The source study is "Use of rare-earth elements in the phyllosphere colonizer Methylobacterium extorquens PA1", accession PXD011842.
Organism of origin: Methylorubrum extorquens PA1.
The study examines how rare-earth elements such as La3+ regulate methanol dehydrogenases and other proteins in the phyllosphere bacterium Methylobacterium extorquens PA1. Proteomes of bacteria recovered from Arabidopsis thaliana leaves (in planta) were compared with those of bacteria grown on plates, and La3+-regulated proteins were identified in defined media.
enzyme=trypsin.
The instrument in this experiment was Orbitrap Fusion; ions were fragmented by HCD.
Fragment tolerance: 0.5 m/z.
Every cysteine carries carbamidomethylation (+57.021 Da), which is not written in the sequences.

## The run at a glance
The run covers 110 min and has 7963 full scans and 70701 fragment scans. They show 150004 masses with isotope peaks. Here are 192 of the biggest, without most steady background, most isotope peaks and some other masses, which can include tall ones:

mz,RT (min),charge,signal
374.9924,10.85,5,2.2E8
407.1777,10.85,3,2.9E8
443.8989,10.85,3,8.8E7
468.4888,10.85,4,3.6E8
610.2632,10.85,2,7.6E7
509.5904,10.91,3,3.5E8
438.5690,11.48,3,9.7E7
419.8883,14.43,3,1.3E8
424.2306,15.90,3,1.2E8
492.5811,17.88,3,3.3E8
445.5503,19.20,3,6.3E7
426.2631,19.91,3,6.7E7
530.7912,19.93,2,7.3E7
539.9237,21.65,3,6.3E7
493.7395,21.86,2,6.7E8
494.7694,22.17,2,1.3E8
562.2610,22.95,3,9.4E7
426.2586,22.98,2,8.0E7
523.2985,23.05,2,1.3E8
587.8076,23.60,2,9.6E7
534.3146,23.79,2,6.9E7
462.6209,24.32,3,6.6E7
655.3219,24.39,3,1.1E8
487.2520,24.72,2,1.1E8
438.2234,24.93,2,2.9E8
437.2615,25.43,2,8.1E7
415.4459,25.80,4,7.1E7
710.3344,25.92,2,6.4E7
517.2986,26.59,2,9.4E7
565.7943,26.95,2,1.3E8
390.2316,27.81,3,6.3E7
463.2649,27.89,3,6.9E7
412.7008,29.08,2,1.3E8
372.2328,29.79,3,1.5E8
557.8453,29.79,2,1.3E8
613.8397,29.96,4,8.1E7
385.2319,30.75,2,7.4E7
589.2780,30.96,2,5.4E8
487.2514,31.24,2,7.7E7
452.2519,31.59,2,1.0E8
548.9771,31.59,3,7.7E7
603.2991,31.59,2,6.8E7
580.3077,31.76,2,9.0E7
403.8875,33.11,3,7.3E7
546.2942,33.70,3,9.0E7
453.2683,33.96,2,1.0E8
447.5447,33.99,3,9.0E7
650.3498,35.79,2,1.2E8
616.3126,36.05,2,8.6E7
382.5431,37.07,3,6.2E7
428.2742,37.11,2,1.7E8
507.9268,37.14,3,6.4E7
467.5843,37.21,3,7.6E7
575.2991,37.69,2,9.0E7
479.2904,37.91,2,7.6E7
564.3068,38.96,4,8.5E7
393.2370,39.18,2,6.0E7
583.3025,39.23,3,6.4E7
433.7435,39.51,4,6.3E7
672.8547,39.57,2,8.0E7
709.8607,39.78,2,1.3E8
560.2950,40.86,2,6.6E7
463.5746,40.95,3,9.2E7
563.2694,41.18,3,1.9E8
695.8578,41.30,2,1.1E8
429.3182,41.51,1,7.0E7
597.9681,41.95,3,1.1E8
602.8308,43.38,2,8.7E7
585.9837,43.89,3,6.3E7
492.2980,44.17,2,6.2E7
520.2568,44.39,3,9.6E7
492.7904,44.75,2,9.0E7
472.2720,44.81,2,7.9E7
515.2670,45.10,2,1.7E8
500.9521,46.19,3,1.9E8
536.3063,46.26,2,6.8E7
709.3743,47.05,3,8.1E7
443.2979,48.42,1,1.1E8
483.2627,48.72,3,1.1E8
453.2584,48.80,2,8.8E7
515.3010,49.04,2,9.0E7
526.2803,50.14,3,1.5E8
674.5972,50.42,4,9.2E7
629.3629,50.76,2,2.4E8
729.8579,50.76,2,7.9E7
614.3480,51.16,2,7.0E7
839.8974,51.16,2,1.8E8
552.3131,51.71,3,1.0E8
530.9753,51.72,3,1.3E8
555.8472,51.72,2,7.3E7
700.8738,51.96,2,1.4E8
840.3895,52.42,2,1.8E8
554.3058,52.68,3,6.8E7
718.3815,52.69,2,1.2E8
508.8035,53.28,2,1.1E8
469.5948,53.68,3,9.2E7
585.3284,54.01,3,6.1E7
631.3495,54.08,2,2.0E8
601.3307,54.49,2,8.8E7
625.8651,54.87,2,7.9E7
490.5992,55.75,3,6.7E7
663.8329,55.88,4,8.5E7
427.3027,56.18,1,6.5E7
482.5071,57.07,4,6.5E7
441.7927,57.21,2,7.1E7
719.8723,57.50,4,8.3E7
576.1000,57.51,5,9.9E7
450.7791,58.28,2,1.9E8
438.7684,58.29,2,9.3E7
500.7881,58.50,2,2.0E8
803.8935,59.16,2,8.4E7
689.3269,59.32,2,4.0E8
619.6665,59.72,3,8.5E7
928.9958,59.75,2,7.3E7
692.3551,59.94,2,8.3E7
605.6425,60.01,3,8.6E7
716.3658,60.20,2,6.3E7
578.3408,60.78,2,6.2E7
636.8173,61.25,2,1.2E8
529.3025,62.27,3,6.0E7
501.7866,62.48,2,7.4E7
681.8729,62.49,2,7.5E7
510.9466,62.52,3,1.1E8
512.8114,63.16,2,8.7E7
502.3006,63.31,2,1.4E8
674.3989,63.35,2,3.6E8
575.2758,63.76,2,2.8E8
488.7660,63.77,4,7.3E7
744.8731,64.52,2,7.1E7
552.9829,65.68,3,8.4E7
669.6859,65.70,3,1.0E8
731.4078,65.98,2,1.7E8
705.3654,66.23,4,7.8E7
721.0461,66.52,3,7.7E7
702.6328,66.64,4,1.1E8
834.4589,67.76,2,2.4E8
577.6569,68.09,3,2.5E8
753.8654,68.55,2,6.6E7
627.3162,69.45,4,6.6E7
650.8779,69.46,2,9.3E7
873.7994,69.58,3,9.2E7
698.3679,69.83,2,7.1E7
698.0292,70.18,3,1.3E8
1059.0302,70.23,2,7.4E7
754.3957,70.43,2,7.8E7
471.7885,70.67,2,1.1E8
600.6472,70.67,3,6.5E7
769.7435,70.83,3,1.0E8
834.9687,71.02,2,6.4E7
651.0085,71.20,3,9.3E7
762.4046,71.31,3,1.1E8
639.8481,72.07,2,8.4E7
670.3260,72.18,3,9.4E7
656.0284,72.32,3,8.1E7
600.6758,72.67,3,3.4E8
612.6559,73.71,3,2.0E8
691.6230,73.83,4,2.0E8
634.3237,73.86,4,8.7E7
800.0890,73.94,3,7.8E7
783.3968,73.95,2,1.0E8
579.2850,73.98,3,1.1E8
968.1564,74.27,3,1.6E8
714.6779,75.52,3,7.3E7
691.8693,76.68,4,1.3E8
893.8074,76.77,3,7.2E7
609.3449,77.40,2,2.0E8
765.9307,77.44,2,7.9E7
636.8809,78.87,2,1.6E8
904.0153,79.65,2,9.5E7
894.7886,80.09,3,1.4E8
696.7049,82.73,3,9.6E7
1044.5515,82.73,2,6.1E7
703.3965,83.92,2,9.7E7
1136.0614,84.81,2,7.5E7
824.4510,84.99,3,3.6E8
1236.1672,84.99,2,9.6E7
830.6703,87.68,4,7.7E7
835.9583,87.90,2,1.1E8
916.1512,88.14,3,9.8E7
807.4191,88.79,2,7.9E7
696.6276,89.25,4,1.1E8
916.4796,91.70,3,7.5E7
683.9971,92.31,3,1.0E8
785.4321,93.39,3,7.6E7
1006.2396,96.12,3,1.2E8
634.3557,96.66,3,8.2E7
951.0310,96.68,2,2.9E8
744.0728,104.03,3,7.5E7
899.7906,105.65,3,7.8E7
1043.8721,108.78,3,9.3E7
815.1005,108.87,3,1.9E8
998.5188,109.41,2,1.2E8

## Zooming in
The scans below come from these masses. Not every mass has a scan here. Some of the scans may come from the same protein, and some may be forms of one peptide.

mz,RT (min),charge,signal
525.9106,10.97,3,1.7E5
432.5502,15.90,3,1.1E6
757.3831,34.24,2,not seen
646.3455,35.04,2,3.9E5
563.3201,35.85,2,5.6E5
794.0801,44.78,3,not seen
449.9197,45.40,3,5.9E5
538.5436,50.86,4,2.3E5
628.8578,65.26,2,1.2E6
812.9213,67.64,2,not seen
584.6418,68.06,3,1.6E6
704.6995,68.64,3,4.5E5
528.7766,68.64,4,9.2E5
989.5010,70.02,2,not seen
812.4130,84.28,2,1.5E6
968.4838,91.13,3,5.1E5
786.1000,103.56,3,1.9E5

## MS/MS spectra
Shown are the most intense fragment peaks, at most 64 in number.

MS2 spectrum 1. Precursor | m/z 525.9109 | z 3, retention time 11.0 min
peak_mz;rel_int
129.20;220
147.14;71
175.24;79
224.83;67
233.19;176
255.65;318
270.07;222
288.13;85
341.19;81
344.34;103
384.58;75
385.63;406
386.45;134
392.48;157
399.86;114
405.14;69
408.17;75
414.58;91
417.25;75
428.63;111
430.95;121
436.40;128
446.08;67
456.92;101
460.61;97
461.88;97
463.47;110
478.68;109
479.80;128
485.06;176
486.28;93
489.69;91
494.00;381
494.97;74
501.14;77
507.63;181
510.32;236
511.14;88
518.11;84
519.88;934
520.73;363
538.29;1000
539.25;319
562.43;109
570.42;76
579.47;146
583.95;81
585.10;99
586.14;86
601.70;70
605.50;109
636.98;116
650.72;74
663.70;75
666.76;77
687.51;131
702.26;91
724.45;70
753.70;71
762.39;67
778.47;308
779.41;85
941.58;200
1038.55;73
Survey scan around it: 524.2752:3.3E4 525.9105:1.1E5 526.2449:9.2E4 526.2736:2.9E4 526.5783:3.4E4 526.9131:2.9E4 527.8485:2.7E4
Assigned peaks: 129.20 [y1-H2O+]; 147.14 [y1+]; 270.07 [b4++]; 288.13 [b2+]; 399.86 [b6++]; 436.40 [y3+]; 456.92 [b7++]; 519.88 [y8++]; 538.29 [b4+]; 539.25 [b4+ 13C]; 778.47 [y6+]; 779.41 [y6+ 13C]; 941.58 [y7+]; 1038.55 [y8+]
Hits:
1. MRLHPYNNNCEK [0.99]
From: Putative methyltransferase (TK0001_6085, A0A2N9AZ92, Methylorubrum extorquens)

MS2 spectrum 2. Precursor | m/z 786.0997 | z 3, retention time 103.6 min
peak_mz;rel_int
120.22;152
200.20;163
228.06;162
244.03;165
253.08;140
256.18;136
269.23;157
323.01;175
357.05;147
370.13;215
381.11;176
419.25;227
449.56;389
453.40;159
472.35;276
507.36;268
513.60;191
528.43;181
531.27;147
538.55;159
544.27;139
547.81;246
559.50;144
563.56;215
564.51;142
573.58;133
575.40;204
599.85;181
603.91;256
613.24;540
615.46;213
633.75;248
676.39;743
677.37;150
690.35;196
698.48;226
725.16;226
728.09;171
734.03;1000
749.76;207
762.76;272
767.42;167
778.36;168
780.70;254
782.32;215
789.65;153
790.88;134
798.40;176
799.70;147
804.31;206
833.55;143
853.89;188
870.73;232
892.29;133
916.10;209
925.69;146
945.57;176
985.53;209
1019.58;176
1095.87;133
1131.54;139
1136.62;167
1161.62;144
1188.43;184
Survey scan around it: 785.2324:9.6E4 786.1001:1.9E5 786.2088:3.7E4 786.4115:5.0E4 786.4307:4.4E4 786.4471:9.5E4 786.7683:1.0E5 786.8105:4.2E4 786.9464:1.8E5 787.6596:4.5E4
Assigned peaks: 120.22 [imm F]; 419.25 [y3+]; 531.27 [y4-NH3+]; 613.24 [y12++]; 615.46 [b11++]; 676.39 [y6+]; 677.37 [y6+ 13C]; 728.09 [b14++]; 762.76 [y14++]; 789.65 [y7+ or y15-NH3++]; 798.40 [y15++]; 833.55 [b8+]; 916.10 [y17++]; 1019.58 [b9+]
Hits:
1. SLLDPHVAWIPGPALLGAEPFR [0.98]
From: Heparinase II/III family protein (KEC54_03400, A0AAX3WGR1, Methylorubrum extorquens)

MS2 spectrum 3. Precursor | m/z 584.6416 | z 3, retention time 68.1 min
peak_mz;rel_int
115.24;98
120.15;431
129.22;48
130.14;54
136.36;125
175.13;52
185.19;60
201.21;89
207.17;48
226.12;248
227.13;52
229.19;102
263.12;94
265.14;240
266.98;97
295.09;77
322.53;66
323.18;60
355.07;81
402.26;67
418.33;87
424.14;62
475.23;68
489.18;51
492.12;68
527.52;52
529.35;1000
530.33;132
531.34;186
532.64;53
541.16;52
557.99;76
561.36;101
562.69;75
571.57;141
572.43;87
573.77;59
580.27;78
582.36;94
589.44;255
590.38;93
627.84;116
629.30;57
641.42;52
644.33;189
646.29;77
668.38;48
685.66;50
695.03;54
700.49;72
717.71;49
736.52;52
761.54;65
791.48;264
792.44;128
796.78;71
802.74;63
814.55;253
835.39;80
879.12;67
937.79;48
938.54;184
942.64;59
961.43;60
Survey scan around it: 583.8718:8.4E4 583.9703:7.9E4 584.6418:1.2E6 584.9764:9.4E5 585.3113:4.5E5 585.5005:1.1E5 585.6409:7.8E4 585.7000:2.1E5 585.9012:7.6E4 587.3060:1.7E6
Assigned peaks: 120.15 [imm F]; 175.13 [y1+]; 265.14 [y4++]; 529.35 [y4+]; 530.33 [y4+ 13C]; 582.36 [y9++]; 589.44 [b5+]; 590.38 [b5+ 13C]; 644.33 [y5+]; 791.48 [y6+]; 792.44 [y6+ 13C]; 814.55 [b7+]; 938.54 [y7+]
Hits:
1. KVLFTPQFFDPQER [0.90]
From: Putative methyltransferase (TK0001_6085, A0A2N9AZ92, Methylorubrum extorquens)

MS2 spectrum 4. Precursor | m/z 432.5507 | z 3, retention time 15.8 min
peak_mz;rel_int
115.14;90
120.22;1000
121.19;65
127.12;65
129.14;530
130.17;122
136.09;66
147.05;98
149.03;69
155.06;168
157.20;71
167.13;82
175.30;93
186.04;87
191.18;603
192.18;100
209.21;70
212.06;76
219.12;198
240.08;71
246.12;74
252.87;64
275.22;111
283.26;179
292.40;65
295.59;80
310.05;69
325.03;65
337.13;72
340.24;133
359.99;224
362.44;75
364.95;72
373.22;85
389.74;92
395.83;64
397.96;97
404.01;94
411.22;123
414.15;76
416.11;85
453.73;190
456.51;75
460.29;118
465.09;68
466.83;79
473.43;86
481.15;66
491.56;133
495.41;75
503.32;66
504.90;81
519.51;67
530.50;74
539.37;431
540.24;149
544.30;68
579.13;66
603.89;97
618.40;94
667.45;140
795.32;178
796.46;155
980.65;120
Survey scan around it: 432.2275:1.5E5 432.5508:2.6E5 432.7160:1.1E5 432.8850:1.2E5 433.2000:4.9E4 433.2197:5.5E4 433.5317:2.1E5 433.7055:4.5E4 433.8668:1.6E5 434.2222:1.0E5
Assigned peaks: no ion series assigned
Hits: none found

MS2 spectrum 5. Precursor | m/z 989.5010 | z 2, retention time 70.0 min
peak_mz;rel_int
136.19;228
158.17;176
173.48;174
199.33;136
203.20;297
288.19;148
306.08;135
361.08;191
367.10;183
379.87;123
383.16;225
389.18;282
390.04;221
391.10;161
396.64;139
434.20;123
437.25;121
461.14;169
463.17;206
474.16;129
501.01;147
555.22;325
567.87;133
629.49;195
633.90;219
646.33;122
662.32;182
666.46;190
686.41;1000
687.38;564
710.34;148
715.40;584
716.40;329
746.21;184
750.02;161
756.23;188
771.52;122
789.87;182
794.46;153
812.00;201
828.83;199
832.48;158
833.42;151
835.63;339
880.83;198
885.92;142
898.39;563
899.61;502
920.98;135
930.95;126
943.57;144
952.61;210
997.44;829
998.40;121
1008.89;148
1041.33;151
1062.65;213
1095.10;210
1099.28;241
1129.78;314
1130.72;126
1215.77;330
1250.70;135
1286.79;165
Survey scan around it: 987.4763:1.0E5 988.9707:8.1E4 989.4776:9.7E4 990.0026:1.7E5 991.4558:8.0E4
Assigned peaks: 288.19 [y2+]; 389.18 [y3+]; 391.10 [b3+]; 434.20 [a4+]; 686.41 [y6+]; 687.38 [y6+ 13C]; 746.21 [b7-NH3+]; 794.46 [y15++]; 898.39 [y8+]; 997.44 [y9+]; 998.40 [y9+ 13C]; 1215.77 [y11+]
Hits:
1. VYQATEASMVPDPSLTIR [0.90]
From: UvrABC system protein A (uvrA, A0A2N9AHS4, Methylorubrum extorquens)

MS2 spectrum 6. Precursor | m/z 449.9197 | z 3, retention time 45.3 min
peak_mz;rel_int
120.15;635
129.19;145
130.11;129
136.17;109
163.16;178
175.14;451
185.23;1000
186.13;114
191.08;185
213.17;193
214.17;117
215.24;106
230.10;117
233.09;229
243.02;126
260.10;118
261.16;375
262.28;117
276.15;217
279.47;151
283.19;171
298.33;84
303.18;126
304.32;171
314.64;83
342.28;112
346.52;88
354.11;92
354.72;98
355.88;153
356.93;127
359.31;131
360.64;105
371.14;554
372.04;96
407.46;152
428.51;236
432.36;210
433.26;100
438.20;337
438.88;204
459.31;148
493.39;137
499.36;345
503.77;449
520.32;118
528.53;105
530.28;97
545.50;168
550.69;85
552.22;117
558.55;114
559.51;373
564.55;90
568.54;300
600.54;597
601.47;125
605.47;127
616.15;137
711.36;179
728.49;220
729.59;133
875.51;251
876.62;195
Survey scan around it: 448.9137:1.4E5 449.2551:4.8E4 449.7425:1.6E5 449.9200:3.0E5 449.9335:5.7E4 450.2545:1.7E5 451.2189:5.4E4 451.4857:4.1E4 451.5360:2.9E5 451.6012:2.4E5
Assigned peaks: 120.15 [imm F]; 175.14 [y1+]; 185.23 [a2+]; 213.17 [b2+]; 342.28 [b3+]; 371.14 [y3+]; 372.04 [y3+ 13C]; 438.20 [y7++]; 499.36 [y4+]; 503.77 [y8++]; 568.54 [y9++]; 600.54 [y5+]; 601.47 [y5+ 13C]; 728.49 [y6+]; 729.59 [y6+ 13C]; 875.51 [y7+]
Hits:
1. VLEMFQTKPVR [0.99]
From: HlyC/CorC family transporter (KEC54_12545, A0AAX3WPU1, Methylorubrum extorquens)

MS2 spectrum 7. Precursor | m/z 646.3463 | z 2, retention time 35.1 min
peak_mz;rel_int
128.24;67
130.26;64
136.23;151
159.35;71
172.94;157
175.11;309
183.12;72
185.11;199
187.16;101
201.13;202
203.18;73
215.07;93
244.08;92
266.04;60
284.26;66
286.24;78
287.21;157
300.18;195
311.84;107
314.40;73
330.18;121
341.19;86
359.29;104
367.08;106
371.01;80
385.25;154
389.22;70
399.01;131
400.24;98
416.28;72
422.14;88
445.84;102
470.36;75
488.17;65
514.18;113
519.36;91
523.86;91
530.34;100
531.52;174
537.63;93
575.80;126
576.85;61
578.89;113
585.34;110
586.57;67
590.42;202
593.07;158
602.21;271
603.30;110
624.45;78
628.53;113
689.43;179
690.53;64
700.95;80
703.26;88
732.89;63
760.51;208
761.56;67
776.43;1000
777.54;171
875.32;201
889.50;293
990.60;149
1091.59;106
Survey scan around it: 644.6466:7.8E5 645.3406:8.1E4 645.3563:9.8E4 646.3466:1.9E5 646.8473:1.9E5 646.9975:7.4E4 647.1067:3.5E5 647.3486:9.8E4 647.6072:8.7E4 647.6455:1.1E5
Assigned peaks: 175.11 [y1+]; 183.12 [b2-H2O+]; 201.13 [b2+]; 284.26 [b3-H2O+]; 286.24 [y2-NH3+]; 385.25 [b4-H2O+]; 416.28 [y3+]; 585.34 [b6-H2O+ or y5-NH3+]; 602.21 [y5+]; 689.43 [y6+]; 776.43 [y7+]; 777.54 [y7+ 13C]; 889.50 [y8+]; 990.60 [y9+]; 1091.59 [y10+]
Hits:
1. VTTTLSSGELQR [0.99]
From: UvrABC system protein A (uvrA, A0A2N9AHS4, Methylorubrum extorquens)

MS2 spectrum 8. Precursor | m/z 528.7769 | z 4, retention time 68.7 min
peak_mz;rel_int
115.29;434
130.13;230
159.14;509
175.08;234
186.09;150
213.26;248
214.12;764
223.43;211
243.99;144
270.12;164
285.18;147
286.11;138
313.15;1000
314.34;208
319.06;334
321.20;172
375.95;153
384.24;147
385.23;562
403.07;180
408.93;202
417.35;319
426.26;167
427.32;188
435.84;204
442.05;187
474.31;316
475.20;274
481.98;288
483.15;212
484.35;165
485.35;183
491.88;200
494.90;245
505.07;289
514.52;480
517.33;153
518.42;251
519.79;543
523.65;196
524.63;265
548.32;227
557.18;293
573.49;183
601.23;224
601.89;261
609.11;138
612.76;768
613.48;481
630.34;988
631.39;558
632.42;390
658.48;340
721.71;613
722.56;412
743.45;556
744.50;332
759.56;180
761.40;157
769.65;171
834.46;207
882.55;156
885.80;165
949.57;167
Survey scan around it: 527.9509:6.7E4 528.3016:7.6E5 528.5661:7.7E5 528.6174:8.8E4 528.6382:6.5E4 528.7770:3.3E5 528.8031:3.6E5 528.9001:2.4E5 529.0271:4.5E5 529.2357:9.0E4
Assigned peaks: 159.14 [imm W]; 175.08 [y1+]; 214.12 [y2-H2O+]; 270.12 [b2+]; 319.06 [y3+]; 385.23 [b3+]; 442.05 [y8++]; 524.63 [p-H2O++++]; 601.23 [b5+]; 612.76 [y11++]; 658.48 [b6+]; 759.56 [b7+]; 769.65 [y7+]; 882.55 [y8+]
Hits:
1. IRDSEGTEGWVLHSLLSGR [0.99]
From: SH3b domain-containing protein (KEC54_02025, A0A1P8QL16, Methylorubrum extorquens)

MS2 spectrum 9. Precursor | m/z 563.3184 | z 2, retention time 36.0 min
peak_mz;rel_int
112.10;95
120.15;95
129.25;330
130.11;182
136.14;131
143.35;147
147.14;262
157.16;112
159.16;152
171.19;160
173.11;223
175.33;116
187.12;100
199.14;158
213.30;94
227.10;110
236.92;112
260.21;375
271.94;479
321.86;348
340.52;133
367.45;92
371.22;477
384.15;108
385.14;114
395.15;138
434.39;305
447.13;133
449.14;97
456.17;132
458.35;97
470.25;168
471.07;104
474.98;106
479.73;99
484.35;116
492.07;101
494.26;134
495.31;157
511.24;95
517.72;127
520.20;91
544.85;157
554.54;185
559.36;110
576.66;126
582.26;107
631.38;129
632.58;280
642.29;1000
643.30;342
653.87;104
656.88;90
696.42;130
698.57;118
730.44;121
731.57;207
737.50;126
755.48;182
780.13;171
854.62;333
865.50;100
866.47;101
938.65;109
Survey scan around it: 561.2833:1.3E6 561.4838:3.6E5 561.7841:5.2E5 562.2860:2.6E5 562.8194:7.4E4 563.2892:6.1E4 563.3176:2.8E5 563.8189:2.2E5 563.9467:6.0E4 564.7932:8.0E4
Assigned peaks: 157.16 [y1-H2O+]; 173.11 [b2+]; 271.94 [b3+]; 321.86 [y6++]; 371.22 [b4+]; 484.35 [b5+]; 554.54 [p-H2O++]; 642.29 [y6+]; 643.30 [y6+ 13C]; 755.48 [y7+]; 854.62 [y8+]
Hits:
1. TAVVIPPSGER [0.98]
From: SH3b domain-containing protein (KEC54_02025, A0A1P8QL16, Methylorubrum extorquens)

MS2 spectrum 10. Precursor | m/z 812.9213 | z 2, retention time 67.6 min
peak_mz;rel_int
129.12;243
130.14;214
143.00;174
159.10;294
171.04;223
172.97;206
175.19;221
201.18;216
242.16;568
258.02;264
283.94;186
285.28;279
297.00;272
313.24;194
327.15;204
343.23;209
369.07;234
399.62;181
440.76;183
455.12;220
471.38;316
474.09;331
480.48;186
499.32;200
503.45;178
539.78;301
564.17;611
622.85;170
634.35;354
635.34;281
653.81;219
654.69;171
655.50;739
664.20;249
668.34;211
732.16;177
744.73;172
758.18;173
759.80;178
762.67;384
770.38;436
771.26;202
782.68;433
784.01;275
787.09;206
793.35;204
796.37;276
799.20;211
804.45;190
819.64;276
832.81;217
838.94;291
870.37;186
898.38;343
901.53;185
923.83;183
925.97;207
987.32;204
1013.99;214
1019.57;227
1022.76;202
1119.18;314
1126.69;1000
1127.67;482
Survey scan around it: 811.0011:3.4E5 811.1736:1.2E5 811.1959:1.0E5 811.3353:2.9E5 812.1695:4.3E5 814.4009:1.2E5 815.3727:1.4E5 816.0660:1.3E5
Assigned peaks: 143.00 [a2+]; 159.10 [imm W]; 171.04 [b2+]; 175.19 [y1+]; 242.16 [b3+]; 285.28 [a4+]; 313.24 [b4+]; 499.32 [b5+]; 564.17 [y10++]; 901.53 [y8+]; 1126.69 [y10+]; 1127.67 [y10+ 13C]
Hits:
1. AVAAWPQAWGGQNLR [0.50]
From: UvrABC system protein A (uvrA, A0A2N9AHS4, Methylorubrum extorquens), if the peptide is right

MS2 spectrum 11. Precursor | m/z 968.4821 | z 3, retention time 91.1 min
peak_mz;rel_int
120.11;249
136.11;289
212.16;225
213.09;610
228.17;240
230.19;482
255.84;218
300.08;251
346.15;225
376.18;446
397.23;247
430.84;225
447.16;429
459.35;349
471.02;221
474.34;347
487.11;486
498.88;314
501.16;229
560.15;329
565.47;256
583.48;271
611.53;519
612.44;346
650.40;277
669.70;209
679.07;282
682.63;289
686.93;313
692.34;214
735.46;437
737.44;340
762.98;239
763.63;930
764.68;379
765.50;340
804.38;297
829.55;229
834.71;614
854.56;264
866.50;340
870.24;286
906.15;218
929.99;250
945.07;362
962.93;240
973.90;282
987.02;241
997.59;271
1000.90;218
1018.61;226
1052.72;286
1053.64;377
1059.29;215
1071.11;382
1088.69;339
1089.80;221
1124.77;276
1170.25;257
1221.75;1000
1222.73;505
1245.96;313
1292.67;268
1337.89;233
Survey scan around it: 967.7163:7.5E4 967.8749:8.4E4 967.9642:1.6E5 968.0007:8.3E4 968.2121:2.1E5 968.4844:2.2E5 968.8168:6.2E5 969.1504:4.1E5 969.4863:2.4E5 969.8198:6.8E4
Assigned peaks: 120.11 [imm F]; 136.11 [imm Y]; 230.19 [y4++]; 346.15 [y3+]; 430.84 [b8++]; 459.35 [y4+]; 474.34 [b9++ or b4-H2O+]; 583.48 [b11++]; 611.53 [y10++]; 650.40 [b6+]; 735.46 [y6+]; 763.63 [b7+]; 764.68 [b7+ 13C]; 834.71 [y14++]; 866.50 [y7+]; 870.24 [y15++]; 1018.61 [b10+]; 1071.11 [y19++]; 1221.75 [y10+]; 1222.73 [y10+ 13C]; 1292.67 [y11+]
Hits:
1. IHQLTGIPSAFAPDYAPEEMFEIAQK [0.99]
From: Manganese catalase (cat, A0A1S1P8D3, Methylorubrum extorquens)

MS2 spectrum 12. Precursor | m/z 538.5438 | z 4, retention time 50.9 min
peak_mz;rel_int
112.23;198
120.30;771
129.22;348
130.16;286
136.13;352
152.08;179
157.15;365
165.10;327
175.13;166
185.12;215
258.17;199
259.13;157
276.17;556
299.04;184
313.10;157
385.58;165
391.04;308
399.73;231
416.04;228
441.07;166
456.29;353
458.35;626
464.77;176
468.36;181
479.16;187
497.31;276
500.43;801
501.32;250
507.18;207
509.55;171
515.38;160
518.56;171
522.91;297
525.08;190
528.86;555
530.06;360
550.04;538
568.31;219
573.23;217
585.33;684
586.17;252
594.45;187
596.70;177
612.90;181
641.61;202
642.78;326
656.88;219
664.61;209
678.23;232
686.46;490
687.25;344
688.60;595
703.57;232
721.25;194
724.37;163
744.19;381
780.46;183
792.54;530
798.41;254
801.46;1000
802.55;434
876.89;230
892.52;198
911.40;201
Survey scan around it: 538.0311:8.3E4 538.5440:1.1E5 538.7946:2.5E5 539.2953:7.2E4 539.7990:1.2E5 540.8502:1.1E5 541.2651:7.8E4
Assigned peaks: 175.13 [y1+]; 185.12 [b2+]; 258.17 [y4++]; 313.10 [b3+ or y2-H2O+]; 391.04 [b8++ or y11+++]; 497.31 [b5+]; 500.43 [y9++]; 515.38 [y4+]; 528.86 [y15+++]; 550.04 [y10++]; 568.31 [b6+]; 585.33 [y11++]; 642.78 [y12++]; 686.46 [y13++]; 744.19 [y14++]; 780.46 [b8+]; 792.54 [y15++]; 876.89 [y17++]
Hits:
1. ALKSPAPDSDAVAGQLDALRR [0.99]
From: Dihydrodipicolinate synthase family protein (KEC54_03790, A0AAX3WGX8, Methylorubrum extorquens)

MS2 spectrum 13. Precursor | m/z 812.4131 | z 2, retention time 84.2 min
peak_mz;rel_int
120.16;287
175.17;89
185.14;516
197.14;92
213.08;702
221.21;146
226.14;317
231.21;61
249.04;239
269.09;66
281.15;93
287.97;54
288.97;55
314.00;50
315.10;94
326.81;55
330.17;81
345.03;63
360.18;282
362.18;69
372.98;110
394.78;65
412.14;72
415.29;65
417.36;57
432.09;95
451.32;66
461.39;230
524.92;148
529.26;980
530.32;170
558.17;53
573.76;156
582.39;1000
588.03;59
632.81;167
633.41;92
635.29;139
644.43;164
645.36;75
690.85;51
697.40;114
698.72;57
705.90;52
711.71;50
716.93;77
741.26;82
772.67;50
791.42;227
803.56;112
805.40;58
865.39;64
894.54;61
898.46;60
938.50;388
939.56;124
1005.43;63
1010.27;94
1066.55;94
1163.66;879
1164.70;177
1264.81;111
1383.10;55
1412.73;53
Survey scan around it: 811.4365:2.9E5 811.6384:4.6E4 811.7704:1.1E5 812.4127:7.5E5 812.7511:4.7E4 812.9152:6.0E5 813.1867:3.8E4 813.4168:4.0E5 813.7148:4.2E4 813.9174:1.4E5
Compared with scan 3, this peptide measures about 128.09 Da lighter. Recurring here: that scan's y1+, y4+, y5+, y6+, y7+ and y9++. Shifted by that mass: scan 3's b5+ to 461.39 (b4+ here).
Assigned peaks: 120.16 [imm F]; 175.17 [y1+]; 185.14 [a2+]; 213.08 [b2+]; 360.18 [b3+]; 415.29 [y3-NH3+]; 432.09 [y3+]; 461.39 [b4+]; 524.92 [y8-H2O++]; 529.26 [y4+]; 582.39 [y9++]; 632.81 [y10++]; 644.43 [y5+]; 645.36 [y5+ 13C]; 697.40 [y11-H2O++]; 791.42 [y6+]; 803.56 [p-H2O++]; 938.50 [y7+]; 939.56 [y7+ 13C]; 1066.55 [y8+]; 1163.66 [y9+]; 1164.70 [y9+ 13C]; 1264.81 [y10+]
Hits:
1. VLFTPQFFDPQER [0.99]
From: Putative methyltransferase (TK0001_6085, A0A2N9AZ92, Methylorubrum extorquens)

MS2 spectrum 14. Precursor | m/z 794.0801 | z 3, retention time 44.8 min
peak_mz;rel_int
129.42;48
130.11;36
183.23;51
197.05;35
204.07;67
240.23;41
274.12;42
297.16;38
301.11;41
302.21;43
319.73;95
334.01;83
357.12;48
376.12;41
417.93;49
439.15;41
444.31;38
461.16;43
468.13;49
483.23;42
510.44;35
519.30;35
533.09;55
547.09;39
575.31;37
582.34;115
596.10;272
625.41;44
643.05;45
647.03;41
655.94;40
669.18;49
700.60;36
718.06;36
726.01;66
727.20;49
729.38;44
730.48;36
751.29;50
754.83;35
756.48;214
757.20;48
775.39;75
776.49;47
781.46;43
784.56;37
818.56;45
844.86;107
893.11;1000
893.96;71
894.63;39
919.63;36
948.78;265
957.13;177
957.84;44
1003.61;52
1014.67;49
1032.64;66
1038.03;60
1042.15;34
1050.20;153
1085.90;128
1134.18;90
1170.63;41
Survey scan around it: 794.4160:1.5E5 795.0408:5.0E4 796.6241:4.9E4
Assigned peaks: 274.12 [y2+]; 319.73 [y5-H2O++]; 468.13 [b5+]; 596.10 [b6+]; 756.48 [y22+++]; 844.86 [y16++]; 893.11 [y17++]; 957.13 [y18++]; 1050.20 [y20++ or y9+]; 1085.90 [y21++]; 1134.18 [y22++]
Hits:
1. IPAADQPPPEAATAEAPPRPEVR [0.99]
From: TIGR01620 family protein (KEC54_10130, A0AAX3WKE1, Methylorubrum extorquens)

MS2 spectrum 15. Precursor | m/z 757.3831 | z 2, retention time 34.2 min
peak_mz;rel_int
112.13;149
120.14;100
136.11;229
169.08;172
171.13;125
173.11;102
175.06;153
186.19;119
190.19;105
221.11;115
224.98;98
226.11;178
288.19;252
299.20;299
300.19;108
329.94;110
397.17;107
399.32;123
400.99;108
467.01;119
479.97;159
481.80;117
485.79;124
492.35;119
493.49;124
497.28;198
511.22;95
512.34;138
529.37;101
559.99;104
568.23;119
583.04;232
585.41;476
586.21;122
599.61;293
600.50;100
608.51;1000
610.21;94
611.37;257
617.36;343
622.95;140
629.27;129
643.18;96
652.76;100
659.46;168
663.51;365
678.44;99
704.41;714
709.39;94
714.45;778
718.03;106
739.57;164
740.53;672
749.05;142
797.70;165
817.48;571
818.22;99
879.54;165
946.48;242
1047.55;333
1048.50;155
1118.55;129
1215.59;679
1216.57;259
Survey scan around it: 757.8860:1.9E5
Assigned peaks: 171.13 [b2+]; 175.06 [y1+]; 299.20 [b3+]; 559.99 [y11++]; 568.23 [b6+]; 608.51 [y12++]; 617.36 [y6+]; 663.51 [y13-H2O++]; 704.41 [y7+]; 817.48 [y8+]; 879.54 [b9-H2O+]; 946.48 [y9+]; 1047.55 [y10+]; 1048.50 [y10+ 13C]; 1118.55 [y11+]; 1215.59 [y12+]; 1216.57 [y12+ 13C]
Hits:
1. LGQPATELSGGEAQR [0.99]
From: UvrABC system protein A (uvrA, A0A2N9AHS4, Methylorubrum extorquens)

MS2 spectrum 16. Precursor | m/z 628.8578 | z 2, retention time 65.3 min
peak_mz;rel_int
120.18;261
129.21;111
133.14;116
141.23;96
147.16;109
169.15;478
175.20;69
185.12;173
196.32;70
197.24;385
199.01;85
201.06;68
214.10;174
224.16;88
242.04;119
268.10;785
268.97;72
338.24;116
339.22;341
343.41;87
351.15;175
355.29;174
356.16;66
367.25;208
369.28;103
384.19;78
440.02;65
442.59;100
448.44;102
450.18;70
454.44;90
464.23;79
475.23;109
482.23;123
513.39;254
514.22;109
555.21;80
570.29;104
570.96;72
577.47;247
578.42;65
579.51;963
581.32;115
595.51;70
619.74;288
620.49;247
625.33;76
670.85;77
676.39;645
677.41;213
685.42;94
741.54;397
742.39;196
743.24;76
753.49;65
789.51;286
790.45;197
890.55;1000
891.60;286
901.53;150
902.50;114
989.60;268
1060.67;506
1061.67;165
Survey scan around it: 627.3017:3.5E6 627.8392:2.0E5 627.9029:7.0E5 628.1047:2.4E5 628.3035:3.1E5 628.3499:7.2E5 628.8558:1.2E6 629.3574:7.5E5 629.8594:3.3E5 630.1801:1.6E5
Assigned peaks: 169.15 [a2+]; 175.20 [y1+]; 197.24 [b2+]; 268.10 [b3+]; 367.25 [b4+]; 448.44 [y3+]; 577.47 [y4+]; 578.42 [y4+ 13C]; 579.51 [y10++]; 581.32 [b6+]; 676.39 [y5+]; 677.41 [y5+ 13C]; 789.51 [y6+]; 890.55 [y7+]; 891.60 [y7+ 13C]; 989.60 [y8+]; 1060.67 [y9+]; 1061.67 [y9+ 13C]
Hits:
1. VPAVTLVELCR [0.99]
From: Putative methyltransferase (TK0001_6085, A0A2N9AZ92, Methylorubrum extorquens)

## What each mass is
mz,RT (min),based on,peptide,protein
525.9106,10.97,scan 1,MRLHPYNNNCEK,Putative methyltransferase (A0A2N9AZ92)
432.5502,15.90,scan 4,unknown,-
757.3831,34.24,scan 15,LGQPATELSGGEAQR,uvrA
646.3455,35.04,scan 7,VTTTLSSGELQR,uvrA
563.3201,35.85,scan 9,TAVVIPPSGER,SH3b domain-containing protein (A0A1P8QL16)
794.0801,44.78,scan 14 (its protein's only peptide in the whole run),IPAADQPPPEAATAEAPPRPEVR,TIGR01620 family protein (A0AAX3WKE1) (rests on one peptide)
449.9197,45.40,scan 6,VLEMFQTKPVR,HlyC/CorC family transporter (A0AAX3WPU1)
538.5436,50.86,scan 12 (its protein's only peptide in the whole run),ALKSPAPDSDAVAGQLDALRR,Dihydrodipicolinate synthase family protein (A0AAX3WGX8) (rests on one peptide)
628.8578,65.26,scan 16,VPAVTLVELCR,Putative methyltransferase (A0A2N9AZ92)
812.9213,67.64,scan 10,AVAAWPQAWGGQNLR (uncertain),"uvrA, if the peptide is right"
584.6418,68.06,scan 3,KVLFTPQFFDPQER,Putative methyltransferase (A0A2N9AZ92)
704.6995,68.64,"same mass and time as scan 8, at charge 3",IRDSEGTEGWVLHSLLSGR,SH3b domain-containing protein (A0A1P8QL16)
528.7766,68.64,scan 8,IRDSEGTEGWVLHSLLSGR,SH3b domain-containing protein (A0A1P8QL16)
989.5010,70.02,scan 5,VYQATEASMVPDPSLTIR,uvrA
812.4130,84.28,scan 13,VLFTPQFFDPQER,Putative methyltransferase (A0A2N9AZ92)
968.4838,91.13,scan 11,IHQLTGIPSAFAPDYAPEEMFEIAQK,cat
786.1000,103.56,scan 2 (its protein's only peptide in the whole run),SLLDPHVAWIPGPALLGAEPFR,Heparinase II/III family protein (A0AAX3WGR1) (rests on one peptide)

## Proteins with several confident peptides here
- Scans 1, 3, 13 and 16: 4 peptides of Putative methyltransferase (TK0001_6085, A0A2N9AZ92, Methylorubrum extorquens). These scans cover residues 107-132 and 235-245 of its 326 residues.
- Scans 5, 7 and 15: 3 peptides of UvrABC system protein A (uvrA, A0A2N9AHS4, Methylorubrum extorquens). These scans cover residues 169-186, 420-431 and 769-783 of its 900 residues. Scan 10 may belong here too.
- Scans 8 and 9: 2 peptides of SH3b domain-containing protein (KEC54_02025, A0A1P8QL16, Methylorubrum extorquens). These scans cover residues 95-113 and 115-125 of its 197 residues.